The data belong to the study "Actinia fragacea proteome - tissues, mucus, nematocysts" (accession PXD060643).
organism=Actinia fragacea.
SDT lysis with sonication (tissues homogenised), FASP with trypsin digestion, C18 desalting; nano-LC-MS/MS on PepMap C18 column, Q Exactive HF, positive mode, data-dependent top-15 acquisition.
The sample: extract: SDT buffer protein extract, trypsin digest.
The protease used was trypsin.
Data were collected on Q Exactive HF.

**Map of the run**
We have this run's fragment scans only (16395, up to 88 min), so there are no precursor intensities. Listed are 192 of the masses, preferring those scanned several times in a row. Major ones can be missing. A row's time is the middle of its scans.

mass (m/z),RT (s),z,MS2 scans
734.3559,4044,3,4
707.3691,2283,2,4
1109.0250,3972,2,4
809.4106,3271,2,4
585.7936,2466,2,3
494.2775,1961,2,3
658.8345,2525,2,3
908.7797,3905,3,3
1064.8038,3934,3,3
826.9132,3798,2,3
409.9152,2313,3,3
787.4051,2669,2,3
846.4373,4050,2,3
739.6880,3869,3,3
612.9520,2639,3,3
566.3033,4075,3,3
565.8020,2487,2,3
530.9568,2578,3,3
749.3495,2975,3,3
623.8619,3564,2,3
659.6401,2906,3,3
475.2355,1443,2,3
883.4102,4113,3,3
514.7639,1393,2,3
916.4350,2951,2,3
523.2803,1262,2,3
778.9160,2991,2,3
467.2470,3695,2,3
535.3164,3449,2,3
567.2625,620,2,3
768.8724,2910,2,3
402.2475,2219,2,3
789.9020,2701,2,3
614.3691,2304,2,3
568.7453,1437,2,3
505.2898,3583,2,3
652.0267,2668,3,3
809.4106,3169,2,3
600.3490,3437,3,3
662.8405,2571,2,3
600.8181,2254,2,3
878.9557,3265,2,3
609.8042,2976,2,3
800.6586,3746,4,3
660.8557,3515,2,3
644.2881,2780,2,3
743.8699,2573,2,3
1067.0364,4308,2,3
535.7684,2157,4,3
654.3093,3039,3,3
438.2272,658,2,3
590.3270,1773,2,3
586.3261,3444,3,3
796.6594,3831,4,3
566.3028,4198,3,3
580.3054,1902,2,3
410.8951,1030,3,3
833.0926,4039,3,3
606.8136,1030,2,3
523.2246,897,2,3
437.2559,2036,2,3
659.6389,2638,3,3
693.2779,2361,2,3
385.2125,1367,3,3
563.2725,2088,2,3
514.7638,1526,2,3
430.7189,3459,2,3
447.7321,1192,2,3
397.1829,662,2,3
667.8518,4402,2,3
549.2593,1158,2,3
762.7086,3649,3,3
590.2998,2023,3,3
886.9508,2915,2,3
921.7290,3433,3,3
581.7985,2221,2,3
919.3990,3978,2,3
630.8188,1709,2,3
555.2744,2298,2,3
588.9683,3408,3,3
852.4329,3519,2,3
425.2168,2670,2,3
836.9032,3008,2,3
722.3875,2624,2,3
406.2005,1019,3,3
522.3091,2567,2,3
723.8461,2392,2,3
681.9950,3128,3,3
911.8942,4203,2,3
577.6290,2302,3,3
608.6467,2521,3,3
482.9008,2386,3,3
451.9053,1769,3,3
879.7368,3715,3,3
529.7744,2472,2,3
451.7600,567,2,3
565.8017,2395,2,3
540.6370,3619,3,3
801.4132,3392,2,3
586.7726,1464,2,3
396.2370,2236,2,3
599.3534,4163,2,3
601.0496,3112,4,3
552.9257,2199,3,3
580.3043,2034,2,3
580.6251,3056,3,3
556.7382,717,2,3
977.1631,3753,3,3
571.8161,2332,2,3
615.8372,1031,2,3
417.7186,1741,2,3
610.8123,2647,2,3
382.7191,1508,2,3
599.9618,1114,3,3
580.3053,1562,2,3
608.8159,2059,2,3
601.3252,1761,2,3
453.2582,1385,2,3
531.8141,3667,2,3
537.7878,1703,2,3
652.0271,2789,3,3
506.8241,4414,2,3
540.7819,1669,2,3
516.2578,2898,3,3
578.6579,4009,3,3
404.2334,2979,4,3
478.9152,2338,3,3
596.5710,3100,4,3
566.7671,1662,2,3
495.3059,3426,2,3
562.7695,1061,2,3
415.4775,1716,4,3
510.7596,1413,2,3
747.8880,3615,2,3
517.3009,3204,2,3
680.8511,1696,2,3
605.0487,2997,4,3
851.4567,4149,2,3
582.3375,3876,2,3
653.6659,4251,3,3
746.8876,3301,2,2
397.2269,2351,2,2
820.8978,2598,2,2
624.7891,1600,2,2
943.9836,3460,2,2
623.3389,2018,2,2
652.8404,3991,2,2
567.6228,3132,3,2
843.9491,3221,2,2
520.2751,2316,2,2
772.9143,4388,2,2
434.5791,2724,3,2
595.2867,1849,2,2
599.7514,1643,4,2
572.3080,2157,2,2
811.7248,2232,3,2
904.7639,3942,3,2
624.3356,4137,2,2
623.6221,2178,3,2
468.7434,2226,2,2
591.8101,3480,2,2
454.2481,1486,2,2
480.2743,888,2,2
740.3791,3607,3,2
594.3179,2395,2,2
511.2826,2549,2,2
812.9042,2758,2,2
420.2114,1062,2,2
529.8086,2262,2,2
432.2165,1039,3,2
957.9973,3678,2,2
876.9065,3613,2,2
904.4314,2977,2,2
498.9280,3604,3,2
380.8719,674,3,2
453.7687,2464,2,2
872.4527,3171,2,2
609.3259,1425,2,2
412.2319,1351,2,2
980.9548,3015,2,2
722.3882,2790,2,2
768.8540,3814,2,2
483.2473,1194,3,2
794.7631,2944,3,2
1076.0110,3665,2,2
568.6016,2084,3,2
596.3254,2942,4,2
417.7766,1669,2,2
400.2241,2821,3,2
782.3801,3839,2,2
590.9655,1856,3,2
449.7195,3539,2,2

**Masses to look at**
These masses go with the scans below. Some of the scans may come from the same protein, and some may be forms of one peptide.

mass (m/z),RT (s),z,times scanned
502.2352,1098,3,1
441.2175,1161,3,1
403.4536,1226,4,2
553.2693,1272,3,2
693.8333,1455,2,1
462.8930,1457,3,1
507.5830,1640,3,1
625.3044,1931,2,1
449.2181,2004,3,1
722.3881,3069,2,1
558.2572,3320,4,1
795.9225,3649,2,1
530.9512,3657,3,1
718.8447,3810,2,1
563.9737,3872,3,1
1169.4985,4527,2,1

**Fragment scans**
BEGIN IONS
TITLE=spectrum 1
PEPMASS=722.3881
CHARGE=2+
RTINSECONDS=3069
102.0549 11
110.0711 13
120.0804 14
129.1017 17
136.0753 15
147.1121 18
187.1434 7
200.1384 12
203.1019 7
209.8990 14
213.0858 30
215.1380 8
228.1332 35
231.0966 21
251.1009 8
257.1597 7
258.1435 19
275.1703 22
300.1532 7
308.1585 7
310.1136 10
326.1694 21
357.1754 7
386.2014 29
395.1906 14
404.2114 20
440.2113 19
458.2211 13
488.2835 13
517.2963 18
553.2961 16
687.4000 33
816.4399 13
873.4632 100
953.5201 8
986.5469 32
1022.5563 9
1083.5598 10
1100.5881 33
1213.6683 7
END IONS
Peak identities: 147.1121 = y1, 275.1703 = y2, 404.2114 = y3, 517.2963 = y4, 687.4000 = y6, 816.4399 = y7, 873.4632 = y8, 986.5469 = y9, 1100.5881 = y10, 1213.6683 = y11, 231.0966 = b2, 458.2211 = b4, 129.1017 = y1-18, 257.1597 = y2-18, 258.1435 = y2-17, 386.2014 = y3-18, 1083.5598 = y10-17, 213.0858 = b2-18, 326.1694 = b3-18, 440.2113 = b4-18, 553.2961 = b5-18, 102.0549 = a1, 203.1019 = a2, 187.1434 = int. TI-28, 200.1384 = int. IN-28, 215.1380 = int. TI, 228.1332 = int. IN, 300.1532 = int. LGE, 357.1754 = int. LGEG
Candidate peptides:
  ETINLGEGLIEQK | 99%
From: Spectrin alpha chain, non-erythrocytic 1-like (LOC116308157, A0A6P8J9G7, Actinia tenebrosa)

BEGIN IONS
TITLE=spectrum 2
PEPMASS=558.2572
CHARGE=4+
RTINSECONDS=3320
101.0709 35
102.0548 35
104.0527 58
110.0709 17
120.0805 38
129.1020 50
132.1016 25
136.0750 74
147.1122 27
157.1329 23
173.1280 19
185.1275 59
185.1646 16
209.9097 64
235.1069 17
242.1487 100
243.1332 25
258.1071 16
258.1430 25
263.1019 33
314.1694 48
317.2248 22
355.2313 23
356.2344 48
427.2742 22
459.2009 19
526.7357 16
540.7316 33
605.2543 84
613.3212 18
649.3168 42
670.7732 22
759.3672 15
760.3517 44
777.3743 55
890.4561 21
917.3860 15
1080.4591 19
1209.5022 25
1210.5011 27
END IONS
Peak identities: 147.1122 = y1, 649.3168 = y5, 777.3743 = y6, 890.4561 = y7, 258.1430 = b2, 917.3860 = b7, 459.2009 = b7(2+), 1080.4591 = b8, 540.7316 = b8(2+), 1209.5022 = b9, 605.2543 = b9(2+), 670.7732 = b10(2+), 129.1020 = y1-18, 759.3672 = y6-18, 760.3517 = y6-17, 242.1487 = int. IQ, 243.1332 = int. IE, 258.1071 = int. QE, 101.0709 = immonium Q, 102.0548 = immonium E, 104.0527 = immonium M, 110.0709 = immonium H, 136.0750 = immonium Y, 1210.5011 = b9 isotope
Candidate peptides:
  KEEHYTEYEMIQEMIEK | 99%
From: Spectrin alpha chain, non-erythrocytic 1-like (LOC116308157, A0A6P8J9G7, Actinia tenebrosa)

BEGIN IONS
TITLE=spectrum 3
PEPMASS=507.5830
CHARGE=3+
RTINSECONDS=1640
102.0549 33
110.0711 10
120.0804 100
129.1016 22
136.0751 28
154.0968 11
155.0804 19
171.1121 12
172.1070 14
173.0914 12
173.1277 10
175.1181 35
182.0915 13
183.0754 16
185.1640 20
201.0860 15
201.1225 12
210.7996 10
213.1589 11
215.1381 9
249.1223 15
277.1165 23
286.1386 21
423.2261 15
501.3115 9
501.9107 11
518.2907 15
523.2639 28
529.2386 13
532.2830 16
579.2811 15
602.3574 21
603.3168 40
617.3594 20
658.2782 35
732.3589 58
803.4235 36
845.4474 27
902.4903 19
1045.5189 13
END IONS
Peak identities: 175.1181 = y1, 532.2830 = y4, 603.3168 = y5, 732.3589 = y6, 845.4474 = y7, 423.2261 = y7(2+), 1045.5189 = y9, 523.2639 = y9(2+), 182.0915 = b2-18, 183.0754 = b2-17, 529.2386 = b5-18, 658.2782 = b6-18, 172.1070 = a2, 501.9107 = parent-17(3+), 173.0914 = int. EA-28, 201.0860 = int. EA, 249.1223 = int. FE-28, 277.1165 = int. FE, 102.0549 = immonium E, 120.0804 = immonium F
Candidate peptides:
  QAFEAEIEANKDR | 99%
From: Spectrin alpha chain, non-erythrocytic 1-like (LOC116308157, A0A6P8J9G7, Actinia tenebrosa)

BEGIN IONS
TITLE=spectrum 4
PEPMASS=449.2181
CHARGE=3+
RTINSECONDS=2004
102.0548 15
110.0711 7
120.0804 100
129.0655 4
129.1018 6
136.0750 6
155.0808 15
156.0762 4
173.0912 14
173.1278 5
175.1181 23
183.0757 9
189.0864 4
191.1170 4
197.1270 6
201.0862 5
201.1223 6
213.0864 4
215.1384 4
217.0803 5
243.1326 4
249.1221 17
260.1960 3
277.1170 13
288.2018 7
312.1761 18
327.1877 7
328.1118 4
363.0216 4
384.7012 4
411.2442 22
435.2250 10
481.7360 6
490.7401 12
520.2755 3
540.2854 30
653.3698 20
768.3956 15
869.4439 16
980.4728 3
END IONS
Peak identities: 175.1181 = y1, 312.1761 = y2, 411.2442 = y3, 540.2854 = y4, 653.3698 = y5, 327.1877 = y5(2+), 768.3956 = y6, 384.7012 = y6(2+), 869.4439 = y7, 435.2250 = y7(2+), 201.0862 = b2, 980.4728 = y8-18, 490.7401 = y8-18(2+), 183.0757 = b2-18, 102.0548 = a1, 173.0912 = a2, 189.0864 = int. TD-28, 215.1384 = int. LE-28, 217.0803 = int. TD, 243.1326 = int. LE, 249.1221 = int. FE-28, 277.1170 = int. FE, 110.0711 = immonium H, 120.0804 = immonium F
Candidate peptides:
  EAFETDLEVHR | 99%
From: Spectrin alpha chain, non-erythrocytic 1-like (LOC116308157, A0A6P8J9G7, Actinia tenebrosa)

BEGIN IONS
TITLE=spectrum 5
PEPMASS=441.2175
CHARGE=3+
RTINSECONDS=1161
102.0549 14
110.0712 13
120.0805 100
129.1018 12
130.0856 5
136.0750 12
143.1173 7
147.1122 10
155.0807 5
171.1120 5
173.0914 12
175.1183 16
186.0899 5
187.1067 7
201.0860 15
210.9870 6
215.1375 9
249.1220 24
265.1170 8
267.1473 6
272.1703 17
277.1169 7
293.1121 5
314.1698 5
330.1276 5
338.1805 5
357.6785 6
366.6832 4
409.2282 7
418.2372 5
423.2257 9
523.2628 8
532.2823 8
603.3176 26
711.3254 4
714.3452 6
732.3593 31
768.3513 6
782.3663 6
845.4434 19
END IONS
Against scan 3, this peptide measures about 199.10 Da lighter. Shared peaks include that scan's y1, y4, y5, y6, y7, y7(2+) and y9(2+).
Peak identities: 175.1183 = y1, 418.2372 = y3, 532.2823 = y4, 603.3176 = y5, 732.3593 = y6, 366.6832 = y6(2+), 845.4434 = y7, 423.2257 = y7(2+), 523.2628 = y9(2+), 277.1169 = b2, 714.3452 = y6-18, 357.6785 = y6-18(2+), 249.1220 = a2, 173.0914 = int. EA-28, 201.0860 = int. EA, 314.1698 = int. AEI, 330.1276 = int. EAE, 102.0549 = immonium E, 120.0805 = immonium F
Candidate peptides:
  FEAEIEANKDR | 99%
From: Spectrin alpha chain, non-erythrocytic 1-like (LOC116308157, A0A6P8J9G7, Actinia tenebrosa)

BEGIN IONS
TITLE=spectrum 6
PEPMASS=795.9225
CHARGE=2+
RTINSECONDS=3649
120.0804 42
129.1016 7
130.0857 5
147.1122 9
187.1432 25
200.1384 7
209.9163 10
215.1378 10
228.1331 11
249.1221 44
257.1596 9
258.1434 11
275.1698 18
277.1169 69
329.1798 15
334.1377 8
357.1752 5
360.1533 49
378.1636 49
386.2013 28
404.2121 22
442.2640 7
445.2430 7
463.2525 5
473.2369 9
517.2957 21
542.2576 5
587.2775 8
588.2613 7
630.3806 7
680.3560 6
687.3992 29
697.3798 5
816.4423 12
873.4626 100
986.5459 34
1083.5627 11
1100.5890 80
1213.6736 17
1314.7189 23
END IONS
Relative to scan 1, the neutral mass is about 147.07 Da heavier. Shared peaks include scan 1's y3, y4, y6, y7, y8, y9, y10 and y11. Shifted by that mass: that scan's b2 to 378.1636 (b3 here).
Peak identities: 147.1122 = y1, 275.1698 = y2, 404.2121 = y3, 517.2957 = y4, 630.3806 = y5, 687.3992 = y6, 816.4423 = y7, 873.4626 = y8, 986.5459 = y9, 1100.5890 = y10, 1213.6736 = y11, 1314.7189 = y12, 277.1169 = b2, 378.1636 = b3, 129.1016 = y1-18, 130.0857 = y1-17, 257.1596 = y2-18, 258.1434 = y2-17, 386.2013 = y3-18, 1083.5627 = y10-17, 360.1533 = b3-18, 473.2369 = b4-18, 587.2775 = b5-18, 588.2613 = b5-17, 249.1221 = a2, 187.1432 = int. TI-28, 200.1384 = int. IN-28, 215.1378 = int. TI, 228.1331 = int. IN, 329.1798 = int. TIN, 357.1752 = int. LGEG, 442.2640 = int. TINL, 120.0804 = immonium F
Candidate peptides:
  FETINLGEGLIEQK | 99%
From: Spectrin alpha chain, non-erythrocytic 1-like (LOC116308157, A0A6P8J9G7, Actinia tenebrosa)

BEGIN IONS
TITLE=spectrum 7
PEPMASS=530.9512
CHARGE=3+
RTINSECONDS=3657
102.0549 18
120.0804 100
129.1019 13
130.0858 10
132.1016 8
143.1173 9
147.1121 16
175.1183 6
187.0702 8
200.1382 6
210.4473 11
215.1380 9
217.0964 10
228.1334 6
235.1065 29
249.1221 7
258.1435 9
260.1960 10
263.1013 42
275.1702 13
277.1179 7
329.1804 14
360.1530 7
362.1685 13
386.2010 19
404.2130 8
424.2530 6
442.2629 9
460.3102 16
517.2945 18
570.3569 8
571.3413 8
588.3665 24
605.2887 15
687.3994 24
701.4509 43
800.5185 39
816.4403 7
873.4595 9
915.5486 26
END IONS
The same neutral mass as scan 6, in a different charge state and at about the same time. Shared peaks include that scan's b2, y1, y2, y3, y4, y6, y7 and y8.
Peak identities: 147.1121 = y1, 275.1702 = y2, 404.2130 = y3, 517.2945 = y4, 687.3994 = y6, 816.4403 = y7, 873.4595 = y8, 277.1179 = b2, 605.2887 = b5, 129.1019 = y1-18, 130.0858 = y1-17, 258.1435 = y2-17, 386.2010 = y3-18, 360.1530 = b3-18, 249.1221 = a2, 187.0702 = int. GE, 200.1382 = int. IN-28, 215.1380 = int. TI, 228.1334 = int. IN, 329.1804 = int. TIN, 442.2629 = int. TINL, 102.0549 = immonium E, 120.0804 = immonium F
Candidate peptides:
  FETINLGEGLIEQK | 99%
From: Spectrin alpha chain, non-erythrocytic 1-like (LOC116308157, A0A6P8J9G7, Actinia tenebrosa)

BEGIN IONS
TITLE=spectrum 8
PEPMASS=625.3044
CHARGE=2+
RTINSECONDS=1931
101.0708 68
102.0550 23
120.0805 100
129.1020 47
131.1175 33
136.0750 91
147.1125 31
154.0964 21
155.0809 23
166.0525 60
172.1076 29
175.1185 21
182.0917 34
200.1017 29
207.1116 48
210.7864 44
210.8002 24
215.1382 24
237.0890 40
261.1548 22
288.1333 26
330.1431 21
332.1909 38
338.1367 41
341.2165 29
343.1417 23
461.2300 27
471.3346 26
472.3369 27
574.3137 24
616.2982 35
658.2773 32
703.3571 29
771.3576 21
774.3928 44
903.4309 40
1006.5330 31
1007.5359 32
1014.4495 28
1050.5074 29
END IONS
Against scan 3, this peptide measures about 271.13 Da lighter. Moved by the same mass: that scan's y4 to 261.1548 (y2 here), y5 to 332.1909 (y3 here), y6 to 461.2300 (y4 here), y7 to 574.3137 (y5 here), y9 to 774.3928 (y7 here).
Peak identities: 147.1125 = y1, 261.1548 = y2, 332.1909 = y3, 461.2300 = y4, 574.3137 = y5, 703.3571 = y6, 774.3928 = y7, 903.4309 = y8, 1050.5074 = y9, 200.1017 = b2, 129.1020 = y1-18, 182.0917 = b2-18, 330.1431 = b3-17, 658.2773 = b6-18, 771.3576 = b7-18, 101.0708 = a1, 172.1076 = a2, 616.2982 = parent-18(2+), 102.0550 = immonium E, 120.0805 = immonium F
Candidate peptides:
  QAFEAEIEANK | 99%
From: Spectrin alpha chain, non-erythrocytic 1-like (LOC116308157, A0A6P8J9G7, Actinia tenebrosa)

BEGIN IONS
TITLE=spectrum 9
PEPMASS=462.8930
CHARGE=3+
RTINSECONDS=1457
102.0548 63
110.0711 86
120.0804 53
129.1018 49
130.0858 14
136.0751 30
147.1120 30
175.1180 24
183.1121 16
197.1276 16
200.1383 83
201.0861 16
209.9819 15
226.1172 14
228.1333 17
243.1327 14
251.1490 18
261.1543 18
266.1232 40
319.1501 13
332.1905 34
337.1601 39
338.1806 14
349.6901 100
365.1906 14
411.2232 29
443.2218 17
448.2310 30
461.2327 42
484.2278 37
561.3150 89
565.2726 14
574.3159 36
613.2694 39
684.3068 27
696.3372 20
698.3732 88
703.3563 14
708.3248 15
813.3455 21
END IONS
Against scan 8, the neutral mass is about 137.06 Da heavier. The peaks in common include that scan's y1, y2, y3, y4, y5 and y6. Moved by the same mass: scan 8's b2 to 337.1601 (b3 here).
Peak identities: 147.1120 = y1, 261.1543 = y2, 332.1905 = y3, 461.2327 = y4, 574.3159 = y5, 703.3563 = y6, 266.1232 = b2, 337.1601 = b3, 484.2278 = b4, 613.2694 = b5, 684.3068 = b6, 813.3455 = b7, 129.1018 = y1-18, 130.0858 = y1-17, 443.2218 = y4-18, 319.1501 = b3-18, 201.0861 = int. EA, 243.1327 = int. EI, 102.0548 = immonium E, 110.0711 = immonium H, 120.0804 = immonium F
Candidate peptides:
  HQAFEAEIEANK | 99%
From: Spectrin alpha chain, non-erythrocytic 1-like (LOC116308157, A0A6P8J9G7, Actinia tenebrosa)

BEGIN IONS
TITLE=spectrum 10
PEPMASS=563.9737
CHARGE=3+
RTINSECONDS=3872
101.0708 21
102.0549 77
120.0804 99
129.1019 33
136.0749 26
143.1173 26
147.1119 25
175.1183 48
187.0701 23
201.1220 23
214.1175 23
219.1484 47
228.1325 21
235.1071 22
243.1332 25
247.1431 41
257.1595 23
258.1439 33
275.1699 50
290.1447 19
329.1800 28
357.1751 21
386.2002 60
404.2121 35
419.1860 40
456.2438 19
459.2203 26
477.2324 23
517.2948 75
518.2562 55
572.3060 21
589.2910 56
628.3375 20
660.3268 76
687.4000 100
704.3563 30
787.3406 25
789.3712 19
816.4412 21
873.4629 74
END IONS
Against scan 7, the neutral mass is about 99.07 Da heavier. Shared peaks include scan 7's y1, y2, y3, y4, y6, y7 and y8. Moved by the same mass: scan 7's b5 to 704.3563 (b6 here).
Peak identities: 147.1119 = y1, 275.1699 = y2, 404.2121 = y3, 517.2948 = y4, 687.4000 = y6, 816.4412 = y7, 873.4629 = y8, 247.1431 = b2, 477.2324 = b4, 704.3563 = b6, 129.1019 = y1-18, 257.1595 = y2-18, 258.1439 = y2-17, 386.2002 = y3-18, 459.2203 = b4-18, 572.3060 = b5-18, 219.1484 = a2, 187.0701 = int. GE, 228.1325 = int. IN, 243.1332 = int. IE, 329.1800 = int. TIN, 357.1751 = int. LGEG, 101.0708 = immonium Q, 102.0549 = immonium E, 120.0804 = immonium F
Candidate peptides:
  VFETINLGEGLIEQK | 99%
From: Spectrin alpha chain, non-erythrocytic 1-like (LOC116308157, A0A6P8J9G7, Actinia tenebrosa)

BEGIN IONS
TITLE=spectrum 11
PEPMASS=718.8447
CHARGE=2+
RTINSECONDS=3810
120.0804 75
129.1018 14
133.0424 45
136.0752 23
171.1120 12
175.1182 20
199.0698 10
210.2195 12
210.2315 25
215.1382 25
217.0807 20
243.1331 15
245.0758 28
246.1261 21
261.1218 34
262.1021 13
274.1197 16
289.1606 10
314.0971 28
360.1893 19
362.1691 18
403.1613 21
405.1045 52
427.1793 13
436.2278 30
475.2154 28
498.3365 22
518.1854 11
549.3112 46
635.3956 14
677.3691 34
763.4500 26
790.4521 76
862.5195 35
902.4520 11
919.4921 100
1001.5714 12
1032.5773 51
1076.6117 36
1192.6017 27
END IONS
Peak identities: 175.1182 = y1, 289.1606 = y2, 436.2278 = y3, 549.3112 = y4, 677.3691 = y5, 790.4521 = y6, 919.4921 = y7, 1032.5773 = y8, 1192.6017 = y9, 245.0758 = b2, 405.1045 = b3, 518.1854 = b4, 217.0807 = a2, 215.1382 = int. LE-28, 243.1331 = int. LE, 246.1261 = int. C[Carbamidomethyl]L-28, 274.1197 = int. C[Carbamidomethyl]L, 403.1613 = int. EC[Carbamidomethyl]L, 120.0804 = immonium F, 133.0424 = immonium C(cam)
Candidate peptides:
  DEC[Carbamidomethyl]LELQLFNR | 99%
From: Spectrin alpha chain, non-erythrocytic 1-like (LOC116308157, A0A6P8J9G7, Actinia tenebrosa)

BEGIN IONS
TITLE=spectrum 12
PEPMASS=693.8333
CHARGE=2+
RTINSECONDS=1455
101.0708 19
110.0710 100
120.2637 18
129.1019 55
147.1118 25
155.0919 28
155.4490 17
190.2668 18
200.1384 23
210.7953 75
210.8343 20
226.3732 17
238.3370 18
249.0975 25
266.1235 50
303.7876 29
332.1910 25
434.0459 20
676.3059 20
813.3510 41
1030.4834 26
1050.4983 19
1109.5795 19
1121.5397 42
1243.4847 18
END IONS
Same neutral mass as scan 9, in a different charge state and at about the same time. Shared peaks include that scan's b2, b7, y1 and y3.
Peak identities: 147.1118 = y1, 332.1910 = y3, 1050.4983 = y9, 1121.5397 = y10, 266.1235 = b2, 813.3510 = b7, 129.1019 = y1-18, 249.0975 = b2-17, 101.0708 = immonium Q, 110.0710 = immonium H
Candidate peptides:
  HQAFEAEIEANK | 90%
From: Spectrin alpha chain, non-erythrocytic 1-like (LOC116308157, A0A6P8J9G7, Actinia tenebrosa)

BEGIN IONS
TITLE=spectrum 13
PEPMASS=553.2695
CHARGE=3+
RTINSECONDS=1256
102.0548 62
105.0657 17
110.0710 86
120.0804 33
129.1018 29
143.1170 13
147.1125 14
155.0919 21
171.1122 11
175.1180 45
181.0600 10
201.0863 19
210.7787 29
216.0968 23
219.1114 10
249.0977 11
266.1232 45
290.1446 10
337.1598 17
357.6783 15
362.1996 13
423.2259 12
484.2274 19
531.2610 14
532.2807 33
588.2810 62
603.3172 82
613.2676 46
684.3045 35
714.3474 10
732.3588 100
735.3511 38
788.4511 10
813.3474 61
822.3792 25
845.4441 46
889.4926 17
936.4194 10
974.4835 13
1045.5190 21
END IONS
Compared with scan 3, the neutral mass is about 137.06 Da heavier. The peaks in common include scan 3's y1, y4, y5, y6, y7, y7(2+) and y9.
Peak identities: 175.1180 = y1, 290.1446 = y2, 532.2807 = y4, 603.3172 = y5, 732.3588 = y6, 845.4441 = y7, 423.2259 = y7(2+), 974.4835 = y8, 1045.5190 = y9, 266.1232 = b2, 337.1598 = b3, 484.2274 = b4, 613.2676 = b5, 684.3045 = b6, 813.3474 = b7, 714.3474 = y6-18, 357.6783 = y6-18(2+), 249.0977 = b2-17, 201.0863 = int. EA, 219.1114 = int. AF, 102.0548 = immonium E, 110.0710 = immonium H, 120.0804 = immonium F
Candidate peptides:
  HQAFEAEIEANKDR | 99%
From: Spectrin alpha chain, non-erythrocytic 1-like (LOC116308157, A0A6P8J9G7, Actinia tenebrosa)

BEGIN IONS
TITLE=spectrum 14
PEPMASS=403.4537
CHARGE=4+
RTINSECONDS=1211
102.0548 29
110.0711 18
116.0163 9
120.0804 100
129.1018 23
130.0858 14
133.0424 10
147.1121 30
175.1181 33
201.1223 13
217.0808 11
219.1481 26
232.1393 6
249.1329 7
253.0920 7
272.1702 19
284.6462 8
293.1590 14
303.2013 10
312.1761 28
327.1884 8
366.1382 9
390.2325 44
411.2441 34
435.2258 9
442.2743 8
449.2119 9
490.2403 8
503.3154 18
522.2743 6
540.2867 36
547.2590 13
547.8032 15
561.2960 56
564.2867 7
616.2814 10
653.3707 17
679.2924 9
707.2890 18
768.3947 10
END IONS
Relative to scan 4, the neutral mass is about 265.15 Da heavier. The peaks in common include that scan's y1, y2, y3, y4, y5, y5(2+), y6 and y7(2+).
Peak identities: 175.1181 = y1, 312.1761 = y2, 411.2441 = y3, 540.2867 = y4, 653.3707 = y5, 327.1884 = y5(2+), 768.3947 = y6, 435.2258 = y7(2+), 449.2119 = y11(3+), 522.2743 = y4-18, 249.1329 = b2-17, 217.0808 = int. TD, 102.0548 = immonium E, 110.0711 = immonium H, 120.0804 = immonium F
Candidate peptides:
  KHEAFETDLEVHR | 99%
From: Spectrin alpha chain, non-erythrocytic 1-like (LOC116308157, A0A6P8J9G7, Actinia tenebrosa)
Apparently also in the isolation window: GRFEGC[Carbamidomethyl]ISGVK (3+, m/z 403.87): 147.1121 = y1, 303.2013 = y3, 390.2325 = y4, 490.2403 = b4, 503.3154 = y5, 547.2590 = b5, 707.2890 = b6

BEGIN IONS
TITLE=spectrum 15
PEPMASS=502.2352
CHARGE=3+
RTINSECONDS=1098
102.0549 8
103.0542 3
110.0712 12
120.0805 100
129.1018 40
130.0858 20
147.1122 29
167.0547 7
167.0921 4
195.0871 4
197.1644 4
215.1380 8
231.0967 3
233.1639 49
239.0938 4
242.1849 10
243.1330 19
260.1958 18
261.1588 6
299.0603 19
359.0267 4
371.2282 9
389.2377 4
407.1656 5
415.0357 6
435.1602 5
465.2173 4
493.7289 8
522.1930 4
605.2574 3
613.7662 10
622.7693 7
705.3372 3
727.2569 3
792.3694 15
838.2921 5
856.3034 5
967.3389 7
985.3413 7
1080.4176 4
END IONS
Peak identities: 147.1122 = y1, 260.1958 = y2, 389.2377 = y3, 705.3372 = y6, 792.3694 = y7, 465.2173 = y8(2+), 493.7289 = y9(2+), 622.7693 = y11(2+), 261.1588 = b2, 129.1018 = y1-18, 130.0858 = y1-17, 242.1849 = y2-18, 371.2282 = y3-18, 613.7662 = y11-18(2+), 233.1639 = a2, 167.0921 = int. GH-28, 195.0871 = int. GH, 215.1380 = int. IE-28, 243.1330 = int. IE, 102.0549 = immonium E, 110.0712 = immonium H, 120.0805 = immonium F
Candidate peptides:
  FIEEGHSNSDEIK | 99%
From: Spectrin alpha chain, non-erythrocytic 1-like (LOC116308157, A0A6P8J9G7, Actinia tenebrosa)

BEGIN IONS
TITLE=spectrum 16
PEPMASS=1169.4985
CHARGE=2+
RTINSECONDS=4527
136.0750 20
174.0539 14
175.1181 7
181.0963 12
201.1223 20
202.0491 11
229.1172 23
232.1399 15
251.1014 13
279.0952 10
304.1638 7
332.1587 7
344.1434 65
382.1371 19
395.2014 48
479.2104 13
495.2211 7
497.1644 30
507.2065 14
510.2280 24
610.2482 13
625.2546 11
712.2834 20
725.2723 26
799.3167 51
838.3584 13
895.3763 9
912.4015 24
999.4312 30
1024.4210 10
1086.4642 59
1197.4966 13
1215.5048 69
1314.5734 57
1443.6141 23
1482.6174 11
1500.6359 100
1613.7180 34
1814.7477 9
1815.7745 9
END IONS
Peak identities: 175.1181 = y1, 232.1399 = y2, 395.2014 = y3, 510.2280 = y4, 625.2546 = y5, 712.2834 = y6, 799.3167 = y7, 912.4015 = y8, 999.4312 = y9, 1086.4642 = y10, 1215.5048 = y11, 1314.5734 = y12, 1443.6141 = y13, 1500.6359 = y14, 1613.7180 = y15, 229.1172 = b2, 344.1434 = b3, 507.2065 = b4, 725.2723 = b5, 838.3584 = b6, 895.3763 = b7, 1024.4210 = b8, 1197.4966 = y11-18, 1482.6174 = y14-18, 1814.7477 = y16-17, 201.1223 = a2, 479.2104 = a4, 251.1014 = int. DY-28, 279.0952 = int. DY, 304.1638 = int. W[Dioxidation]L-28, 332.1587 = int. W[Dioxidation]L, 382.1371 = int. YW[Dioxidation], 495.2211 = int. YW[Dioxidation]L, 497.1644 = int. DYW[Dioxidation], 610.2482 = int. LDYW[Dioxidation], 136.0750 = immonium Y
Candidate peptides:
  DLDYW[Dioxidation]LGEVESSLSSDDYGR | 90%
From: Spectrin alpha chain, non-erythrocytic 1-like (LOC116308157, A0A6P8J9G7, Actinia tenebrosa)

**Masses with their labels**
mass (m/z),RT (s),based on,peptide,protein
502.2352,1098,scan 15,FIEEGHSNSDEIK,"Spectrin alpha chain, non-erythrocytic 1-like (A0A6P8J9G7)"
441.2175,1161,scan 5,FEAEIEANKDR,"Spectrin alpha chain, non-erythrocytic 1-like (A0A6P8J9G7)"
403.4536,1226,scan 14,KHEAFETDLEVHR,"Spectrin alpha chain, non-erythrocytic 1-like (A0A6P8J9G7)"
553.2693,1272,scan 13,HQAFEAEIEANKDR,"Spectrin alpha chain, non-erythrocytic 1-like (A0A6P8J9G7)"
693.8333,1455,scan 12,HQAFEAEIEANK,"Spectrin alpha chain, non-erythrocytic 1-like (A0A6P8J9G7)"
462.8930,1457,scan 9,HQAFEAEIEANK,"Spectrin alpha chain, non-erythrocytic 1-like (A0A6P8J9G7)"
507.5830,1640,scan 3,QAFEAEIEANKDR,"Spectrin alpha chain, non-erythrocytic 1-like (A0A6P8J9G7)"
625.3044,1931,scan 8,QAFEAEIEANK,"Spectrin alpha chain, non-erythrocytic 1-like (A0A6P8J9G7)"
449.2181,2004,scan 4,EAFETDLEVHR,"Spectrin alpha chain, non-erythrocytic 1-like (A0A6P8J9G7)"
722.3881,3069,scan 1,ETINLGEGLIEQK,"Spectrin alpha chain, non-erythrocytic 1-like (A0A6P8J9G7)"
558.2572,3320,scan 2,KEEHYTEYEMIQEMIEK,"Spectrin alpha chain, non-erythrocytic 1-like (A0A6P8J9G7)"
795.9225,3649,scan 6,FETINLGEGLIEQK,"Spectrin alpha chain, non-erythrocytic 1-like (A0A6P8J9G7)"
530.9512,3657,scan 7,FETINLGEGLIEQK,"Spectrin alpha chain, non-erythrocytic 1-like (A0A6P8J9G7)"
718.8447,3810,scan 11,DEC[Carbamidomethyl]LELQLFNR,"Spectrin alpha chain, non-erythrocytic 1-like (A0A6P8J9G7)"
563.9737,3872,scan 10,VFETINLGEGLIEQK,"Spectrin alpha chain, non-erythrocytic 1-like (A0A6P8J9G7)"
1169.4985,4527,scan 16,DLDYW[Dioxidation]LGEVESSLSSDDYGR,"Spectrin alpha chain, non-erythrocytic 1-like (A0A6P8J9G7)"

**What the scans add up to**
- Scans 1, 2, 3, 4, 5, 6, 7, 8, 9, 10, 11, 12, 13, 14, 15 and 16: 14 peptides of Spectrin alpha chain, non-erythrocytic 1-like (LOC116308157, A0A6P8J9G7, Actinia tenebrosa). These scans cover residues 1141-1157, 1389-1399, 1538-1566, 1615-1634, 1776-1788 and 1857-1869 of its 2414 residues.